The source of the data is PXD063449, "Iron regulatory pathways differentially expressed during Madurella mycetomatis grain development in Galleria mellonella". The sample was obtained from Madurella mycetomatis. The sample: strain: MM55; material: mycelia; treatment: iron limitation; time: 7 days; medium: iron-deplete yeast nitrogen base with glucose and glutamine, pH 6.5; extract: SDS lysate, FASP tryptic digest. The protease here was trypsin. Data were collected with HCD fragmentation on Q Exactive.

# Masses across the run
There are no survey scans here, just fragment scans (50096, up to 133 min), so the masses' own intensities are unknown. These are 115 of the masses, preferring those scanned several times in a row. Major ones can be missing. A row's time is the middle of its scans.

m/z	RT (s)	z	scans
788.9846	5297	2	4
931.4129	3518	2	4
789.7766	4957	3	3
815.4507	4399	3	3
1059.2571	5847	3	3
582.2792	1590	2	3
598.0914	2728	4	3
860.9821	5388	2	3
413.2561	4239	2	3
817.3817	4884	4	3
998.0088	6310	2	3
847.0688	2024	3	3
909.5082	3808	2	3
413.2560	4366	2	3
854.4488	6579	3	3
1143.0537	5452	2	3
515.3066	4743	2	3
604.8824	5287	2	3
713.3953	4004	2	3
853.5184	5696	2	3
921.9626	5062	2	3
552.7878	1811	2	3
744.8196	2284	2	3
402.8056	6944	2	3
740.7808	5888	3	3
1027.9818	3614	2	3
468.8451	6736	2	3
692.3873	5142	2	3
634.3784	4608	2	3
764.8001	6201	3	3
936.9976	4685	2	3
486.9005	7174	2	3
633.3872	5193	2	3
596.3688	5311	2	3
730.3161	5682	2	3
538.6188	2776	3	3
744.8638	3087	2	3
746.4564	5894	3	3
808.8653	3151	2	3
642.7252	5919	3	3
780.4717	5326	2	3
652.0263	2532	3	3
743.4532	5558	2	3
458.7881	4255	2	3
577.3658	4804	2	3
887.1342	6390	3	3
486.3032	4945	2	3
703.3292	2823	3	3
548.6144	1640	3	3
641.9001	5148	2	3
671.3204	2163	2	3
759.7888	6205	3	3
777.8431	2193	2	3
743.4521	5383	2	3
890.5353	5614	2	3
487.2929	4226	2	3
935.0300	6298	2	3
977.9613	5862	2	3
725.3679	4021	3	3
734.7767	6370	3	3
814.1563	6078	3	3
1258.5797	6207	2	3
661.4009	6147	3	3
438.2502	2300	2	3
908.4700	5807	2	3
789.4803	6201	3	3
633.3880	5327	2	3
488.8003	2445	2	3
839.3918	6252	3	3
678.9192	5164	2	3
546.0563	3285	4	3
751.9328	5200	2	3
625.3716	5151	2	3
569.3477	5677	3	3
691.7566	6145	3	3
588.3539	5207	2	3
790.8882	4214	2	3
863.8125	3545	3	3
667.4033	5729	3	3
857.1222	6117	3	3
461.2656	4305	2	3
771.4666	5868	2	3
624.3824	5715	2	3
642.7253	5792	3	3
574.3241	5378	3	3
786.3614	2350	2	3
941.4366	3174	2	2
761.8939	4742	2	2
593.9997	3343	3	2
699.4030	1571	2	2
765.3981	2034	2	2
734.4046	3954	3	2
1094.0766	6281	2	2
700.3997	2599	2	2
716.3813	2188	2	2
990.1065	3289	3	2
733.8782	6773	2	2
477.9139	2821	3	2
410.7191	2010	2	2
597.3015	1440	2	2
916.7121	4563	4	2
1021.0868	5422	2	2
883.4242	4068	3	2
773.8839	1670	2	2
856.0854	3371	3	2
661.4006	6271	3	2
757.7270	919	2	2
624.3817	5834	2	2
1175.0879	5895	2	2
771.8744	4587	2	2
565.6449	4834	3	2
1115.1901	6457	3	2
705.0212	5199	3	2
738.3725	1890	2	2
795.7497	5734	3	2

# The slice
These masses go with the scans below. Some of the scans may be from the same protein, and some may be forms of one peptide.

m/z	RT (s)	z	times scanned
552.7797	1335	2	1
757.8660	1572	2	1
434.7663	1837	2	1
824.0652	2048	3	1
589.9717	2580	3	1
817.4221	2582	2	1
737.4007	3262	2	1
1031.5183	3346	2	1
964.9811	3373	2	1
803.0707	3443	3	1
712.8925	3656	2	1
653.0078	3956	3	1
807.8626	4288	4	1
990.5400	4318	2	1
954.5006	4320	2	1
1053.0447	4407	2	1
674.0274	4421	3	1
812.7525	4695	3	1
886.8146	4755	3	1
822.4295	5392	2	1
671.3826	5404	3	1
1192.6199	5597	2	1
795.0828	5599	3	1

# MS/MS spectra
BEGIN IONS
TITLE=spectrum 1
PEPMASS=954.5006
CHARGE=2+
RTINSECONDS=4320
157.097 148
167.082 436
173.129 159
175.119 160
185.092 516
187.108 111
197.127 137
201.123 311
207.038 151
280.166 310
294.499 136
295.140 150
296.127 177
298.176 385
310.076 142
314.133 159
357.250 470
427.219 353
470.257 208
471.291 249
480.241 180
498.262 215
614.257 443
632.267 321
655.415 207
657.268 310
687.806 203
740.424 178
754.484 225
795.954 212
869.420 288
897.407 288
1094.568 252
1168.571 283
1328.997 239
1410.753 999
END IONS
Best candidate: PSLEAPESVEDVLANPLK [fairly high]
Explained peaks:
- y13+, 1410.75
- b2+, 185.09
- y3+, 357.25
- b2-H2O+, 167.08
- b3+, 298.18
- b4+, 427.22
- SL internal, 201.12
- PESVED internal, 657.27
- b3-H2O+, 280.17
- y4+, 471.29
- y7+, 754.48
- y6+, 655.42
- b5-H2O+, 480.24
- SL-CO internal, 173.13
- PES internal, 314.13
- a2+, 157.10
- SV internal, 187.11

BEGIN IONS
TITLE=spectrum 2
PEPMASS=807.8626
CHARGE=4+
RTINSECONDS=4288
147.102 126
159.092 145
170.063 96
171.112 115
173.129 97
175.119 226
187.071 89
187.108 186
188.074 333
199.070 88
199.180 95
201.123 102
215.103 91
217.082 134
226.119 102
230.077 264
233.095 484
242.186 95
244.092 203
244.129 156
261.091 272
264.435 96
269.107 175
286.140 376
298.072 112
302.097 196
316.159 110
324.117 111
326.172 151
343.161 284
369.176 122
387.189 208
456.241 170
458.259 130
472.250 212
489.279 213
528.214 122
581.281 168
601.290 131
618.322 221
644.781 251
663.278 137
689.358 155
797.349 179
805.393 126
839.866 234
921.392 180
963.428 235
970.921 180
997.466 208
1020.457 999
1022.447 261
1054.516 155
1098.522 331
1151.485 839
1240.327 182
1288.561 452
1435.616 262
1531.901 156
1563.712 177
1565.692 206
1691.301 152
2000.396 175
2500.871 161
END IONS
Best candidate: MEDGLIKDGLTDVYDQFHMGNC(cam)AENTVR [fairly high]
Explained peaks:
- y9+, 1020.46
- y10+, 1151.49
- a2+, 233.10
- y11+, 1288.56
- DGL internal, 286.14
- b2+, 261.09
- y12+, 1435.62
- y11++, 644.78
- y8+, 963.43
- y14++, 839.87
- y1+, 175.12
- y5+, 618.32
- y4+, 489.28
- y4-NH3+, 472.25
- DGLT internal, 387.19
- DQ internal, 244.09
- EDG internal, 302.10
- DV-CO internal, 187.11
- y15++, 921.39
- y16++, 970.92
- HM internal, 269.11
- KD internal, 244.13
- y6+, 689.36
- b10-H2O+, 1054.52
- TD internal, 217.08
- y5-NH3+, 601.29
- b5-H2O+, 528.21
- GL internal, 171.11
- TV internal, 201.12
- TV-CO internal, 173.13
- IK internal, 242.19
- DV internal, 215.10
- TD-H2O internal, 199.07

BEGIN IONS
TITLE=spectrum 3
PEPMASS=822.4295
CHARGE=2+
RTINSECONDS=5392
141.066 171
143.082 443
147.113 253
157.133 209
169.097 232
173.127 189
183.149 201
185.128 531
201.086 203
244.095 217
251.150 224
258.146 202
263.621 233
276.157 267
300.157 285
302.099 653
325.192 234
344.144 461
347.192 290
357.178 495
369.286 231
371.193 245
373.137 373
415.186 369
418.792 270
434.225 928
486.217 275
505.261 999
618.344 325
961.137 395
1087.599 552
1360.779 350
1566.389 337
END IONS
Best candidate: AALDDALENLIASAEK [high]
Explained peaks:
- y5+, 505.26
- y4+, 434.23
- DDA internal, 302.10
- y10+, 1087.60
- AL internal, 185.13
- LEN internal, 357.18
- LDD internal, 344.14
- b2+, 143.08
- ALDD internal, 415.19
- y6+, 618.34
- y3+, 347.19
- ALD internal, 300.16
- b5+, 486.22
- y2+, 276.16
- y1+, 147.11
- b4+, 371.19
- EN internal, 244.10
- AL-CO internal, 157.13
- AE internal, 201.09
- y2-H2O+, 258.15

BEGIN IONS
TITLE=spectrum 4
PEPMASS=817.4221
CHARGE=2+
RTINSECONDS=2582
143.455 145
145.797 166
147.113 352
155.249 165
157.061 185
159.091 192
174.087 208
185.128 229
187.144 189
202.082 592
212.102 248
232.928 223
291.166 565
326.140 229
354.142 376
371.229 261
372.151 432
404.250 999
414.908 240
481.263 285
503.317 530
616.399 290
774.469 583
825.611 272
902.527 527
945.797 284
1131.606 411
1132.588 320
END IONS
Best candidate: NSSTLNDGASALVLGSK [high]
Explained peaks:
- y4+, 404.25
- b2+, 202.08
- y8+, 774.47
- y3+, 291.17
- y5+, 503.32
- y10+, 902.53
- b4-H2O+, 372.15
- y12+, 1131.61
- y1+, 147.11
- y6+, 616.40
- SALV internal, 371.23
- AL internal, 185.13
- a2+, 174.09

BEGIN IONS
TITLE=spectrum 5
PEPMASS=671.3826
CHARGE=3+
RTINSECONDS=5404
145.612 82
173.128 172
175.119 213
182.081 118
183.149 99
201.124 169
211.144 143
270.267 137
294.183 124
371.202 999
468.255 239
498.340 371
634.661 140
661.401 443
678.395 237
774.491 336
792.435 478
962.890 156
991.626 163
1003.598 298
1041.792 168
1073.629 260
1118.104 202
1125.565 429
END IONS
Best candidate: RVDPPLNFADILYPIIR [high]
Explained peaks:
- b3+, 371.20
- b7+, 792.44
- y5+, 661.40
- b10+, 1125.57
- y4+, 498.34
- y6+, 774.49
- y9+, 1073.63
- b4+, 468.26
- b6+, 678.40
- y1+, 175.12
- PL internal, 211.14
- PL-CO internal, 183.15

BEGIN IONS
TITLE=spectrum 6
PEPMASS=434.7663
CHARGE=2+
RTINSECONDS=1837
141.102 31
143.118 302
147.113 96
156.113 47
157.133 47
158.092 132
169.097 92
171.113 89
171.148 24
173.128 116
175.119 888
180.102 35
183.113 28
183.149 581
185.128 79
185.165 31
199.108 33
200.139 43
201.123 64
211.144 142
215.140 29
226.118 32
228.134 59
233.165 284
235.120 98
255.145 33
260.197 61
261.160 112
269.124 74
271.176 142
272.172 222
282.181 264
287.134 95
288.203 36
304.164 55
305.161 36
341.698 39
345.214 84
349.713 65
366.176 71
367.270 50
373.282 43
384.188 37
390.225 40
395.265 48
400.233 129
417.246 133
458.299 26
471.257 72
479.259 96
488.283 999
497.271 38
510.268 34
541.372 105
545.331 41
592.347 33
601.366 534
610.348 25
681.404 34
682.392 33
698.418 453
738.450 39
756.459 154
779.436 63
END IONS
Best candidate: AVPIALER [high]
Explained peaks:
- y4+, 488.28
- y1+, 175.12
- PI-CO internal, 183.15
- y5+, 601.37
- y6+, 698.42
- a2+, 143.12
- PIA internal, 282.18
- PI internal, 211.14
- y3+, 417.25
- y1-NH3+, 158.09
- y2-NH3+, 287.13
- b2+, 171.11
- IA internal, 185.13
- y4-NH3+, 471.26
- y6++, 349.71
- y2+, 304.16
- PIAL internal, 395.27
- IA-CO internal, 157.13
Probable co-eluting peptide: IGGTPALLK/2 at m/z 435.27, with y1+ 147.11, b3+ 228.13, y2+ 260.20, y3+ 373.28, b6+ 497.27, y5+ 541.37, y8+ 756.46

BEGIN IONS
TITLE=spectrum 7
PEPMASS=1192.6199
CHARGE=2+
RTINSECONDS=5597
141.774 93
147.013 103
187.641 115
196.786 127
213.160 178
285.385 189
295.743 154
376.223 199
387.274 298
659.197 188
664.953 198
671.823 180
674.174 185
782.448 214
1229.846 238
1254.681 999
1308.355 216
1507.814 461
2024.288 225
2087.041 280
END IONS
Best candidate: VLYAWENPGVPVDEVVNDVLR with an M+1 precursor [fairly high]
Explained peaks:
- y11+, 1254.68
- y14+, 1507.81
- y3+, 387.27
- b3+, 376.22
- b2+, 213.16

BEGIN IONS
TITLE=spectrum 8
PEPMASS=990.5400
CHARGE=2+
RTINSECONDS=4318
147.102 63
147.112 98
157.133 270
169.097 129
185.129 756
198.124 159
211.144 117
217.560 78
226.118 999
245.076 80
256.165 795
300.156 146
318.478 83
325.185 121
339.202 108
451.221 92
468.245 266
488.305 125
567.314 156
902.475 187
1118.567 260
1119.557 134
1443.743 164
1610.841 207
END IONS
Best candidate: ALALPAPQVSEGELDEIVK with an M+1 precursor [fairly high]
Explained peaks:
- PQ internal, 226.12
- b3+, 256.17
- b2+, 185.13
- a2+, 157.13
- y10+, 1118.57
- y15+, 1610.84
- y8+, 902.48
- PQ-CO internal, 198.12
- GEL internal, 300.16
- PA internal, 169.10
- y4+, 488.31
- PQV internal, 325.19
- LP internal, 211.14
- y1+, 147.11
- DE internal, 245.08

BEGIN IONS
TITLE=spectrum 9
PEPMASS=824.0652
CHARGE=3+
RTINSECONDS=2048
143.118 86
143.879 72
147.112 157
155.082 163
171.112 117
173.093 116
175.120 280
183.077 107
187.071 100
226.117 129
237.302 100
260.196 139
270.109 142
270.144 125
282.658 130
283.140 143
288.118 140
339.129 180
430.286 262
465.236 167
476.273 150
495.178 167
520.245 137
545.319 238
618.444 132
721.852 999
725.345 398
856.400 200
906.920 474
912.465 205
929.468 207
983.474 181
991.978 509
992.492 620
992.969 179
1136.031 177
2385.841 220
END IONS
Best candidate: EASSLGLTGPDGGEAQAPTADDVRR [fairly high]
Explained peaks:
- y14++, 721.85
- y20++, 991.98
- y18++, 906.92
- y1+, 175.12
- y3+, 430.29
- y4+, 545.32
- y8+, 929.47
- y8-NH3+, 912.47
- y17++, 856.40
- y9-NH3+, 983.47
- y8++, 465.24
- GP internal, 155.08
- b3-H2O+, 270.11
- b3+, 288.12
- APT internal, 270.14
- LG internal, 171.11
- a2+, 173.09
- b2-H2O+, 183.08
- GE internal, 187.07
- LG-CO internal, 143.12

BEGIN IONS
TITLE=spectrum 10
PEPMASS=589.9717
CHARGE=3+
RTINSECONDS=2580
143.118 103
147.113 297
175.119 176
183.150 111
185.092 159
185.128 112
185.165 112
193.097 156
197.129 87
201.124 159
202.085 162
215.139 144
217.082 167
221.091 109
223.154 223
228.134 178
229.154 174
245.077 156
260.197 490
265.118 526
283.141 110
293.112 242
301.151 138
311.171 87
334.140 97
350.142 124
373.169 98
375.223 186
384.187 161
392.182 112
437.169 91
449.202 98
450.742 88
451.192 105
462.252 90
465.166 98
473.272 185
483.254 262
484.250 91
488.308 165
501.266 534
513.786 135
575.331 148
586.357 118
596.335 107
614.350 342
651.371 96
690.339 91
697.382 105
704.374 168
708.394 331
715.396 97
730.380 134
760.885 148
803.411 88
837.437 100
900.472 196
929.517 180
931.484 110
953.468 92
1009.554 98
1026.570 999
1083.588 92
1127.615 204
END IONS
Best candidate: KGDTVITTDEGYLDIK [high]
Explained peaks:
- b5+, 501.27
- y2+, 260.20
- b6+, 614.35
- y6+, 708.39
- y1+, 147.11
- b5-H2O+, 483.25
- y3+, 375.22
- a5+, 473.27
- y4+, 488.31
- b4-H2O+, 384.19
- b3+, 301.15
- a6+, 586.36
- YLD internal, 392.18
- b3-H2O+, 283.14
- b6-H2O+, 596.34
- b7-H2O+, 697.38
- y7+, 837.44
- GYLD internal, 449.20
- GDTV internal, 373.17
- b7+, 715.40
- y5+, 651.37

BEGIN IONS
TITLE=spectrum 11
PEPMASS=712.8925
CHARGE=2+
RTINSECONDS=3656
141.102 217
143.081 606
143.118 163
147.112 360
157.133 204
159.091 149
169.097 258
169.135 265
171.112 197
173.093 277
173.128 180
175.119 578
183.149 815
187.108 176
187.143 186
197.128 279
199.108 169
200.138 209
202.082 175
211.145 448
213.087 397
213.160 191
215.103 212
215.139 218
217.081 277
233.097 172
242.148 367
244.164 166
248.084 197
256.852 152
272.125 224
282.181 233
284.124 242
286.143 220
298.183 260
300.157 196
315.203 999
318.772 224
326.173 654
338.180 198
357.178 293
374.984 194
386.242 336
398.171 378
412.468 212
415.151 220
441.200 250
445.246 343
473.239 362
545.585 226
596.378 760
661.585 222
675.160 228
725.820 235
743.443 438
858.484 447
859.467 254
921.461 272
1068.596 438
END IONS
Best candidate: AAVDPIDFPIAPAK [high]
Explained peaks:
- y3+, 315.20
- y6+, 596.38
- DPI internal, 326.17
- b2+, 143.08
- y8+, 858.48
- y10+, 1068.60
- y7+, 743.44
- b3+, 242.15
- PIDF internal, 473.24
- y1+, 147.11
- y4+, 386.24
- b4+, 357.18
- DPID internal, 441.20
- PIA internal, 282.18
- y2-H2O+, 200.14

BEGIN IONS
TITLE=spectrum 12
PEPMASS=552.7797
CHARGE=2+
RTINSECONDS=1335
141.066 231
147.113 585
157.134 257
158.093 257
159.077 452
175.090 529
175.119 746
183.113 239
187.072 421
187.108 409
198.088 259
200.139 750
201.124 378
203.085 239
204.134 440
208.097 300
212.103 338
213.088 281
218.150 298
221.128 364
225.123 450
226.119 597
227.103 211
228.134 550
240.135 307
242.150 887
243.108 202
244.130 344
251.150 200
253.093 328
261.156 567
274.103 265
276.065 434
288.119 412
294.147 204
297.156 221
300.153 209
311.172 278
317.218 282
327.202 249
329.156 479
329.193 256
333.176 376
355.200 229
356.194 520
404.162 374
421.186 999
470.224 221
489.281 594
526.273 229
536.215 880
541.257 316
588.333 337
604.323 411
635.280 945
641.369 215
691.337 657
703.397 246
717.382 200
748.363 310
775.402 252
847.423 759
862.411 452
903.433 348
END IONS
Best candidate: LQNIVDC(cam)NK with an M+1 precursor [fairly high]
Explained peaks:
- y3+, 421.19
- y5+, 635.28
- b2+, 242.15
- y4+, 536.22
- y1+, 147.11
- y2+, 261.16
- b3+, 356.19
- y7+, 862.41
- b2-NH3+, 225.12
- y3-NH3+, 404.16
- y2-NH3+, 244.13
- y6+, 748.36
- NIV internal, 327.20

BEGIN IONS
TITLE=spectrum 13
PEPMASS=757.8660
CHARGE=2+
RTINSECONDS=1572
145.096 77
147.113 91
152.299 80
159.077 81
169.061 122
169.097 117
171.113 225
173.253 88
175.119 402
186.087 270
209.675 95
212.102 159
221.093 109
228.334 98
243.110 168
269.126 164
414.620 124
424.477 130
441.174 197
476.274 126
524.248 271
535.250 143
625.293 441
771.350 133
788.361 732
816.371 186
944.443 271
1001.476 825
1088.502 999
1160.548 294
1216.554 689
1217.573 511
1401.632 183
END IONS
Best candidate: IGQGASGGVYTGYER [high]
Explained peaks:
- y10+, 1088.50
- y9+, 1001.48
- y6+, 788.36
- y12+, 1216.55
- y5+, 625.29
- y1+, 175.12
- y4+, 524.25
- y8+, 944.44
- GQ internal, 186.09
- b2+, 171.11
- y14+, 1401.63
- GQG internal, 243.11
- GY internal, 221.09
- AS internal, 159.08

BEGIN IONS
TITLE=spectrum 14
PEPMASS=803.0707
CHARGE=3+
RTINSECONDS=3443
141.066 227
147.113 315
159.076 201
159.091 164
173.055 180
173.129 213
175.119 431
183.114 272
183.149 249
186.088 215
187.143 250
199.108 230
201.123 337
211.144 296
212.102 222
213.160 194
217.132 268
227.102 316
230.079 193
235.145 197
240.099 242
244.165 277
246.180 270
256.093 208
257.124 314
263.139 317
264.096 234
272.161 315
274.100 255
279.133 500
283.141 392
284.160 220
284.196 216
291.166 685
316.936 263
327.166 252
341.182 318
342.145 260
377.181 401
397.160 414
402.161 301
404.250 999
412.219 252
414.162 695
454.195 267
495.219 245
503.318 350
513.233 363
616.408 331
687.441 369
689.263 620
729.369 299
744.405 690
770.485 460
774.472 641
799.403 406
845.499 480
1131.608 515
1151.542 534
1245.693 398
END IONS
Against scan 4, the neutral mass is about 773.36 Da heavier. Recurring here: that scan's y1+, y3+, y4+, y5+, y6+, y8+ and y12+.
Best candidate: DGTGTVTAANSSTLNDGASALVLGSK [fairly high]
Explained peaks:
- y4+, 404.25
- b5-H2O+, 414.16
- y3+, 291.17
- y8+, 774.47
- y12+, 1131.61
- y7+, 687.44
- b6-H2O+, 513.23
- y5+, 503.32
- y6+, 616.41
- y1+, 147.11
- VTA internal, 272.16
- AAN internal, 257.12
- b3+, 274.10
- ALV internal, 284.20
- b3-H2O+, 256.09
- b2+, 173.06

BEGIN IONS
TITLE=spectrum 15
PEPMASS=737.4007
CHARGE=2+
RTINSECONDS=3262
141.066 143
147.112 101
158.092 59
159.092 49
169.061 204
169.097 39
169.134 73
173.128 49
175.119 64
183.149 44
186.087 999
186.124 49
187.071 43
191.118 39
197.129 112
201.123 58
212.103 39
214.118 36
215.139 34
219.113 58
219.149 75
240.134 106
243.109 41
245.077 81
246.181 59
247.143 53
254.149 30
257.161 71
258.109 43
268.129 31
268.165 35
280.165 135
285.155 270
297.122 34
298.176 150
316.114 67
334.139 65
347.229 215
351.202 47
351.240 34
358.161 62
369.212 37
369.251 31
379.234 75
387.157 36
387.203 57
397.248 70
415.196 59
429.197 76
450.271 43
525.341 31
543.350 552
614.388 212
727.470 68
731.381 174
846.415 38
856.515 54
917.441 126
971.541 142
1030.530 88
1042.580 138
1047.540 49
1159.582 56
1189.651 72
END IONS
Best candidate: ANVFADEIAPVTVK [high]
Explained peaks:
- b2+, 186.09
- y5+, 543.35
- b3+, 285.16
- y3+, 347.23
- y6+, 614.39
- b2-NH3+, 169.06
- PVT internal, 298.18
- y9+, 971.54
- y10+, 1042.58
- PVT-H2O internal, 280.17
- PV internal, 197.13
- y1+, 147.11
- DE internal, 245.08
- ADEI internal, 429.20
- VF-CO internal, 219.15
- PV-CO internal, 169.13
- y11+, 1189.65
- a3+, 257.16
- y7+, 727.47
- ADE internal, 316.11
- FAD internal, 334.14
- DEI internal, 358.16
- a2+, 158.09
- y2+, 246.18
- b4-NH3+, 415.20
- VT internal, 201.12
- FA internal, 219.11
- y8+, 856.52
- VF internal, 247.14
- VT-CO internal, 173.13
- NV-CO internal, 186.12
- AD internal, 187.07
- AP internal, 169.10
- FA-CO internal, 191.12
- APVT internal, 369.21
- NV internal, 214.12
- APV internal, 268.17
- y5-H2O+, 525.34
- b3-NH3+, 268.13

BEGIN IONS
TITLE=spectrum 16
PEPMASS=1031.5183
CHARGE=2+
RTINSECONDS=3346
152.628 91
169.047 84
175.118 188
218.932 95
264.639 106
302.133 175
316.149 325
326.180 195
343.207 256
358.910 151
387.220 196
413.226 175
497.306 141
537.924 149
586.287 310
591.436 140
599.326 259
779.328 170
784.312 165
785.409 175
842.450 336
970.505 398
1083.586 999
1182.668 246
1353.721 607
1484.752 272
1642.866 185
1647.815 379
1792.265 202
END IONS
Best candidate: ISDVYMGNVLQGSVGQAPAR [high]
Explained peaks:
- y11+, 1083.59
- y14+, 1353.72
- y10+, 970.51
- y16+, 1647.82
- y9+, 842.45
- b3+, 316.15
- y15+, 1484.75
- y6+, 599.33
- y3+, 343.21
- y12+, 1182.67
- y3-NH3+, 326.18
- y1+, 175.12
- SDV internal, 302.13

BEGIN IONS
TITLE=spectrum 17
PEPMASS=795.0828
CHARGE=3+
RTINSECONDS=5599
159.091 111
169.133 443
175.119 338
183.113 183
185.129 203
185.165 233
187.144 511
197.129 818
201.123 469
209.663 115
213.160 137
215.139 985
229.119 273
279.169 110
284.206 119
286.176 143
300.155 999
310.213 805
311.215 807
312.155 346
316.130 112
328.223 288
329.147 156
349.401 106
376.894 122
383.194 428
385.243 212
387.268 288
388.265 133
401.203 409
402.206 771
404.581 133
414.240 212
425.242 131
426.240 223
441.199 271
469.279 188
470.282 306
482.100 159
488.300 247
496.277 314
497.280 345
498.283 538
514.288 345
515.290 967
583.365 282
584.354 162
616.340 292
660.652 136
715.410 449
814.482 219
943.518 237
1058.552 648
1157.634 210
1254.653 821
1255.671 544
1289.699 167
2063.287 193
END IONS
Best candidate: VLYAWENPGVPVDEVVNDVLR [high]
Explained peaks:
- y5-NH3++, 300.16
- y11+, 1254.65
- y9+, 1058.55
- y6+, 715.41
- PVD internal, 312.16
- y1+, 175.12
- y5+, 616.34
- y3+, 387.27
- PVDE internal, 441.20
- y8+, 943.52
- a2+, 185.17
- y7+, 814.48
- y10+, 1157.63
- VND internal, 329.15
- b2+, 213.16
- W immonium, 159.09

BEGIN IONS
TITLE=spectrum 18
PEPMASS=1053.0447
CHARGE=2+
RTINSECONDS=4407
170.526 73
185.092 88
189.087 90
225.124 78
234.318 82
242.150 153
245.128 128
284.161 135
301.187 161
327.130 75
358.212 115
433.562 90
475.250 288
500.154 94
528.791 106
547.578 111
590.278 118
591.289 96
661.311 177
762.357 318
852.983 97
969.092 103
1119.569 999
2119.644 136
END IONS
Best candidate: no confident match

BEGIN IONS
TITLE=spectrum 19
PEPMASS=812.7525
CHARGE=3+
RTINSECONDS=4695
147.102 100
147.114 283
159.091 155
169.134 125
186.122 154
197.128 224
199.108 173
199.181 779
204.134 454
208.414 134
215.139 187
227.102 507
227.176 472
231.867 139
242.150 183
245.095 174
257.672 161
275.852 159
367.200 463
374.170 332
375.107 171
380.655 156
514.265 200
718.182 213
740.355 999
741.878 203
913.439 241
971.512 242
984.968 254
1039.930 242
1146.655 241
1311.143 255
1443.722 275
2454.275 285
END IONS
Best candidate: LLIQNDEEIRDMIIPEFYGK [fairly high]
Explained peaks:
- y6+, 740.36
- a2+, 199.18
- PE internal, 227.10
- b2+, 227.18
- y3+, 367.20
- y2+, 204.13
- PEF internal, 374.17
- y1+, 147.11
- y16++, 984.97
- y4+, 514.27
- IQ internal, 242.15
- PE-CO internal, 199.11
- y2-H2O+, 186.12

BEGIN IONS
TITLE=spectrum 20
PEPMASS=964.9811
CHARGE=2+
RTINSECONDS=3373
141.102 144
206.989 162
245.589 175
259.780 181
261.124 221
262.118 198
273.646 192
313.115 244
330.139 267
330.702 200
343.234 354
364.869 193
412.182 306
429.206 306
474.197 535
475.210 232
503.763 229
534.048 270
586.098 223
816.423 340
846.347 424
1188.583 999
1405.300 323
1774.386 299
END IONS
Best candidate: SAGNVNVVPGMSPNFDPVK [fairly high]
Explained peaks:
- y11+, 1188.58
- PNFD internal, 474.20
- y3+, 343.23
- y7+, 816.42
- b5-NH3+, 412.18
- b5+, 429.21
- b4+, 330.14
- b4-NH3+, 313.12
- NF internal, 262.12

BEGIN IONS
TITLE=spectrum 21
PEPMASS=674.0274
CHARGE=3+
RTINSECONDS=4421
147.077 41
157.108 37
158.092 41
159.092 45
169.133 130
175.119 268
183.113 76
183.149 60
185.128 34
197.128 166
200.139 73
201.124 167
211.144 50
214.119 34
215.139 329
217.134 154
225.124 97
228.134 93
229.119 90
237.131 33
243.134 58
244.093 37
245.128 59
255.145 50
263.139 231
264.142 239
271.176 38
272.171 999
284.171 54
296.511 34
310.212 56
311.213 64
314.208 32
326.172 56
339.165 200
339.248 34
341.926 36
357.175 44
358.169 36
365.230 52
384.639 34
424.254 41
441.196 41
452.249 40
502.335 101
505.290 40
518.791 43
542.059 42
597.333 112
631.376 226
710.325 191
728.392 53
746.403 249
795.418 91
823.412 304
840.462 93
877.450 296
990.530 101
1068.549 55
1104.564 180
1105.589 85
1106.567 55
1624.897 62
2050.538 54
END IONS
Best candidate: ALAHEMGIPFLGSVPLDPR [fairly high]
Explained peaks:
- y2+, 272.17
- b8+, 823.41
- y1+, 175.12
- b7+, 710.33
- y5+, 597.33
- y8+, 840.46
- a8+, 795.42
- PLD internal, 326.17
- VPL internal, 310.21
- y2-NH3+, 255.15
- y1-NH3+, 158.09
- y1-H2O+, 157.11
- b2+, 185.13

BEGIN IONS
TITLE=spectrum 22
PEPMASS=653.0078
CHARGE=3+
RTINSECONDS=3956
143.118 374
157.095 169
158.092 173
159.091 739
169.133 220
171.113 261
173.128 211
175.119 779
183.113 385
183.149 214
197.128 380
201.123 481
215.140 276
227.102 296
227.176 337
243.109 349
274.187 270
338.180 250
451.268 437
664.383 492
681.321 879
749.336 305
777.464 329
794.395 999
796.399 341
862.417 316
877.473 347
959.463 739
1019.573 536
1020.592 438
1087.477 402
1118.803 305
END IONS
Best candidate: LINHPEASWILDDIYR with an M+2 precursor [fairly high]
Explained peaks:
- y6+, 794.40
- y5+, 681.32
- y1+, 175.12
- W immonium, 159.09
- y3+, 451.27
- b2+, 227.18
- y2+, 338.18
- y1-NH3+, 158.09

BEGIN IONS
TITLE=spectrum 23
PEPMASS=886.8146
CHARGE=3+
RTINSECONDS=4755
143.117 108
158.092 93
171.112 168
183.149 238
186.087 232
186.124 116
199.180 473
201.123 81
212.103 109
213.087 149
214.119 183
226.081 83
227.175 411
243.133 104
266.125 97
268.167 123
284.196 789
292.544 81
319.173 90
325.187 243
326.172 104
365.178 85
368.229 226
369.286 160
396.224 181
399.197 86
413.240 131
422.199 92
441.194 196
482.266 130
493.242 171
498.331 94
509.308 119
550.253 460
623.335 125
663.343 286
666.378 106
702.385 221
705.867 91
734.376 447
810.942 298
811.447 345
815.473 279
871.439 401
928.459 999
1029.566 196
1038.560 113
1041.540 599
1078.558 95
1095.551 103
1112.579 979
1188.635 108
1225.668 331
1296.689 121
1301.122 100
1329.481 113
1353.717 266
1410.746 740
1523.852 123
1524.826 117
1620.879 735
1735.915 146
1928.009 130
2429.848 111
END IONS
Best candidate: ILGLENANVNPLGGAIALGHALGSSGSR [high]
Explained peaks:
- y10+, 928.46
- y12+, 1112.58
- b3+, 284.20
- y16+, 1410.75
- y18+, 1620.88
- y11+, 1041.54
- a2+, 199.18
- y6+, 550.25
- y8+, 734.38
- b2+, 227.18
- y9+, 871.44
- y18++ isotope, 811.45
- y13+, 1225.67
- y18++, 810.94
- y7+, 663.34
- y15+, 1353.72
- NPL internal, 325.19
- NA internal, 186.09
- NV internal, 214.12
- PLGGA internal, 396.22
- y5+, 493.24
- LG internal, 171.11
- LGLE internal, 413.24
- b6-NH3+, 623.34
- PLG internal, 268.17
- y17+, 1523.85
- y14+, 1296.69
- PLGGAI internal, 509.31
- NV-CO internal, 186.12
- b10+, 1038.56
- NP internal, 212.10
- LG-CO internal, 143.12
- LE internal, 243.13
- y12-NH3+, 1095.55
- GHA internal, 266.13
- y1-NH3+, 158.09
- y16++, 705.87
- y3+, 319.17
- NANV internal, 399.20

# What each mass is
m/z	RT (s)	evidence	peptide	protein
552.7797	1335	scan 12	LQNIVDC(cam)NK with an M+1 precursor	-
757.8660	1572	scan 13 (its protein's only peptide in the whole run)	IGQGASGGVYTGYER	non-specific serine/threonine protein kinase (A0A150ATV2) (rests on one peptide)
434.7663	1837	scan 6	AVPIALER	acetyl-CoA C-acetyltransferase (A0A150ASQ6)
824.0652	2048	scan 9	EASSLGLTGPDGGEAQAPTADDVRR	Pre-mRNA-splicing factor cef-1 (A0A175W991)
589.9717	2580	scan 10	KGDTVITTDEGYLDIK	acetyl-CoA C-acetyltransferase (A0A150ASQ6)
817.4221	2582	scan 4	NSSTLNDGASALVLGSK	acetyl-CoA C-acetyltransferase (A0A150ASQ6)
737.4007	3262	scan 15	ANVFADEIAPVTVK	acetyl-CoA C-acetyltransferase (A0A150ASQ6)
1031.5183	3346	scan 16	ISDVYMGNVLQGSVGQAPAR	acetyl-CoA C-acetyltransferase (A0A150ASQ6)
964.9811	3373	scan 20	SAGNVNVVPGMSPNFDPVK	Heterokaryon incompatibility protein Het-C (A0A175VRE9)
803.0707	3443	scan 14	DGTGTVTAANSSTLNDGASALVLGSK	acetyl-CoA C-acetyltransferase (A0A150ASQ6)
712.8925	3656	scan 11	AAVDPIDFPIAPAK	acetyl-CoA C-acetyltransferase (A0A150ASQ6)
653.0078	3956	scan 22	LINHPEASWILDDIYR with an M+2 precursor	Pumilio y domain family member 6 (A0A175WD51)
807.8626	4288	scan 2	MEDGLIKDGLTDVYDQFHMGNC(cam)AENTVR	acetyl-CoA C-acetyltransferase (A0A150ASQ6)
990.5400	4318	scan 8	ALALPAPQVSEGELDEIVK with an M+1 precursor	Pre-mRNA-splicing factor cef-1 (A0A175W991)
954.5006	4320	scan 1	PSLEAPESVEDVLANPLK	NBP35
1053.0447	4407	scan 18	not assigned	-
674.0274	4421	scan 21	ALAHEMGIPFLGSVPLDPR	NBP35
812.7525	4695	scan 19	LLIQNDEEIRDMIIPEFYGK	Pumilio y domain family member 6 (A0A175WD51)
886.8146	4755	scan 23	ILGLENANVNPLGGAIALGHALGSSGSR	acetyl-CoA C-acetyltransferase (A0A150ASQ6)
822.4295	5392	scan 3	AALDDALENLIASAEK	Pre-mRNA-splicing factor cef-1 (A0A175W991)
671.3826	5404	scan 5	RVDPPLNFADILYPIIR	Pumilio y domain family member 6 (A0A175WD51)
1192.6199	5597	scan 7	VLYAWENPGVPVDEVVNDVLR with an M+1 precursor	Heterokaryon incompatibility protein Het-C (A0A175VRE9)
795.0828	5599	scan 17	VLYAWENPGVPVDEVVNDVLR	Heterokaryon incompatibility protein Het-C (A0A175VRE9)

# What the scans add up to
- Scans 1 and 21: 2 peptides of Cytosolic Fe-S cluster assembly factor NBP35 (NBP35, A0A175W8U9). These scans cover residues 3-20 and 278-296 of its 342 residues.
- Scans 2, 4, 6, 10, 11, 14, 15, 16 and 23: 9 peptides of acetyl-CoA C-acetyltransferase (MMYC01_200126, A0A150ASQ6). These scans cover residues 80-99, 171-198, 224-237, 240-255, 269-294, 316-337 and 364-391 of its 428 residues.
- Scans 3, 8 and 9: 3 peptides of Pre-mRNA-splicing factor cef-1 (MMYC01_203577, A0A175W991). These scans cover residues 109-133, 310-328 and 668-683 of its 779 residues.
- Scans 5, 19 and 22: 3 peptides of Pumilio y domain family member 6 (MMYC01_201022, A0A175WD51). These scans cover residues 209-228, 232-247 and 592-608 of its 690 residues.
- Scans 7, 17 and 20: 2 peptides of Heterokaryon incompatibility protein Het-C (MMYC01_201201, A0A175VRE9). These scans cover residues 369-387 and 510-530 of its 750 residues.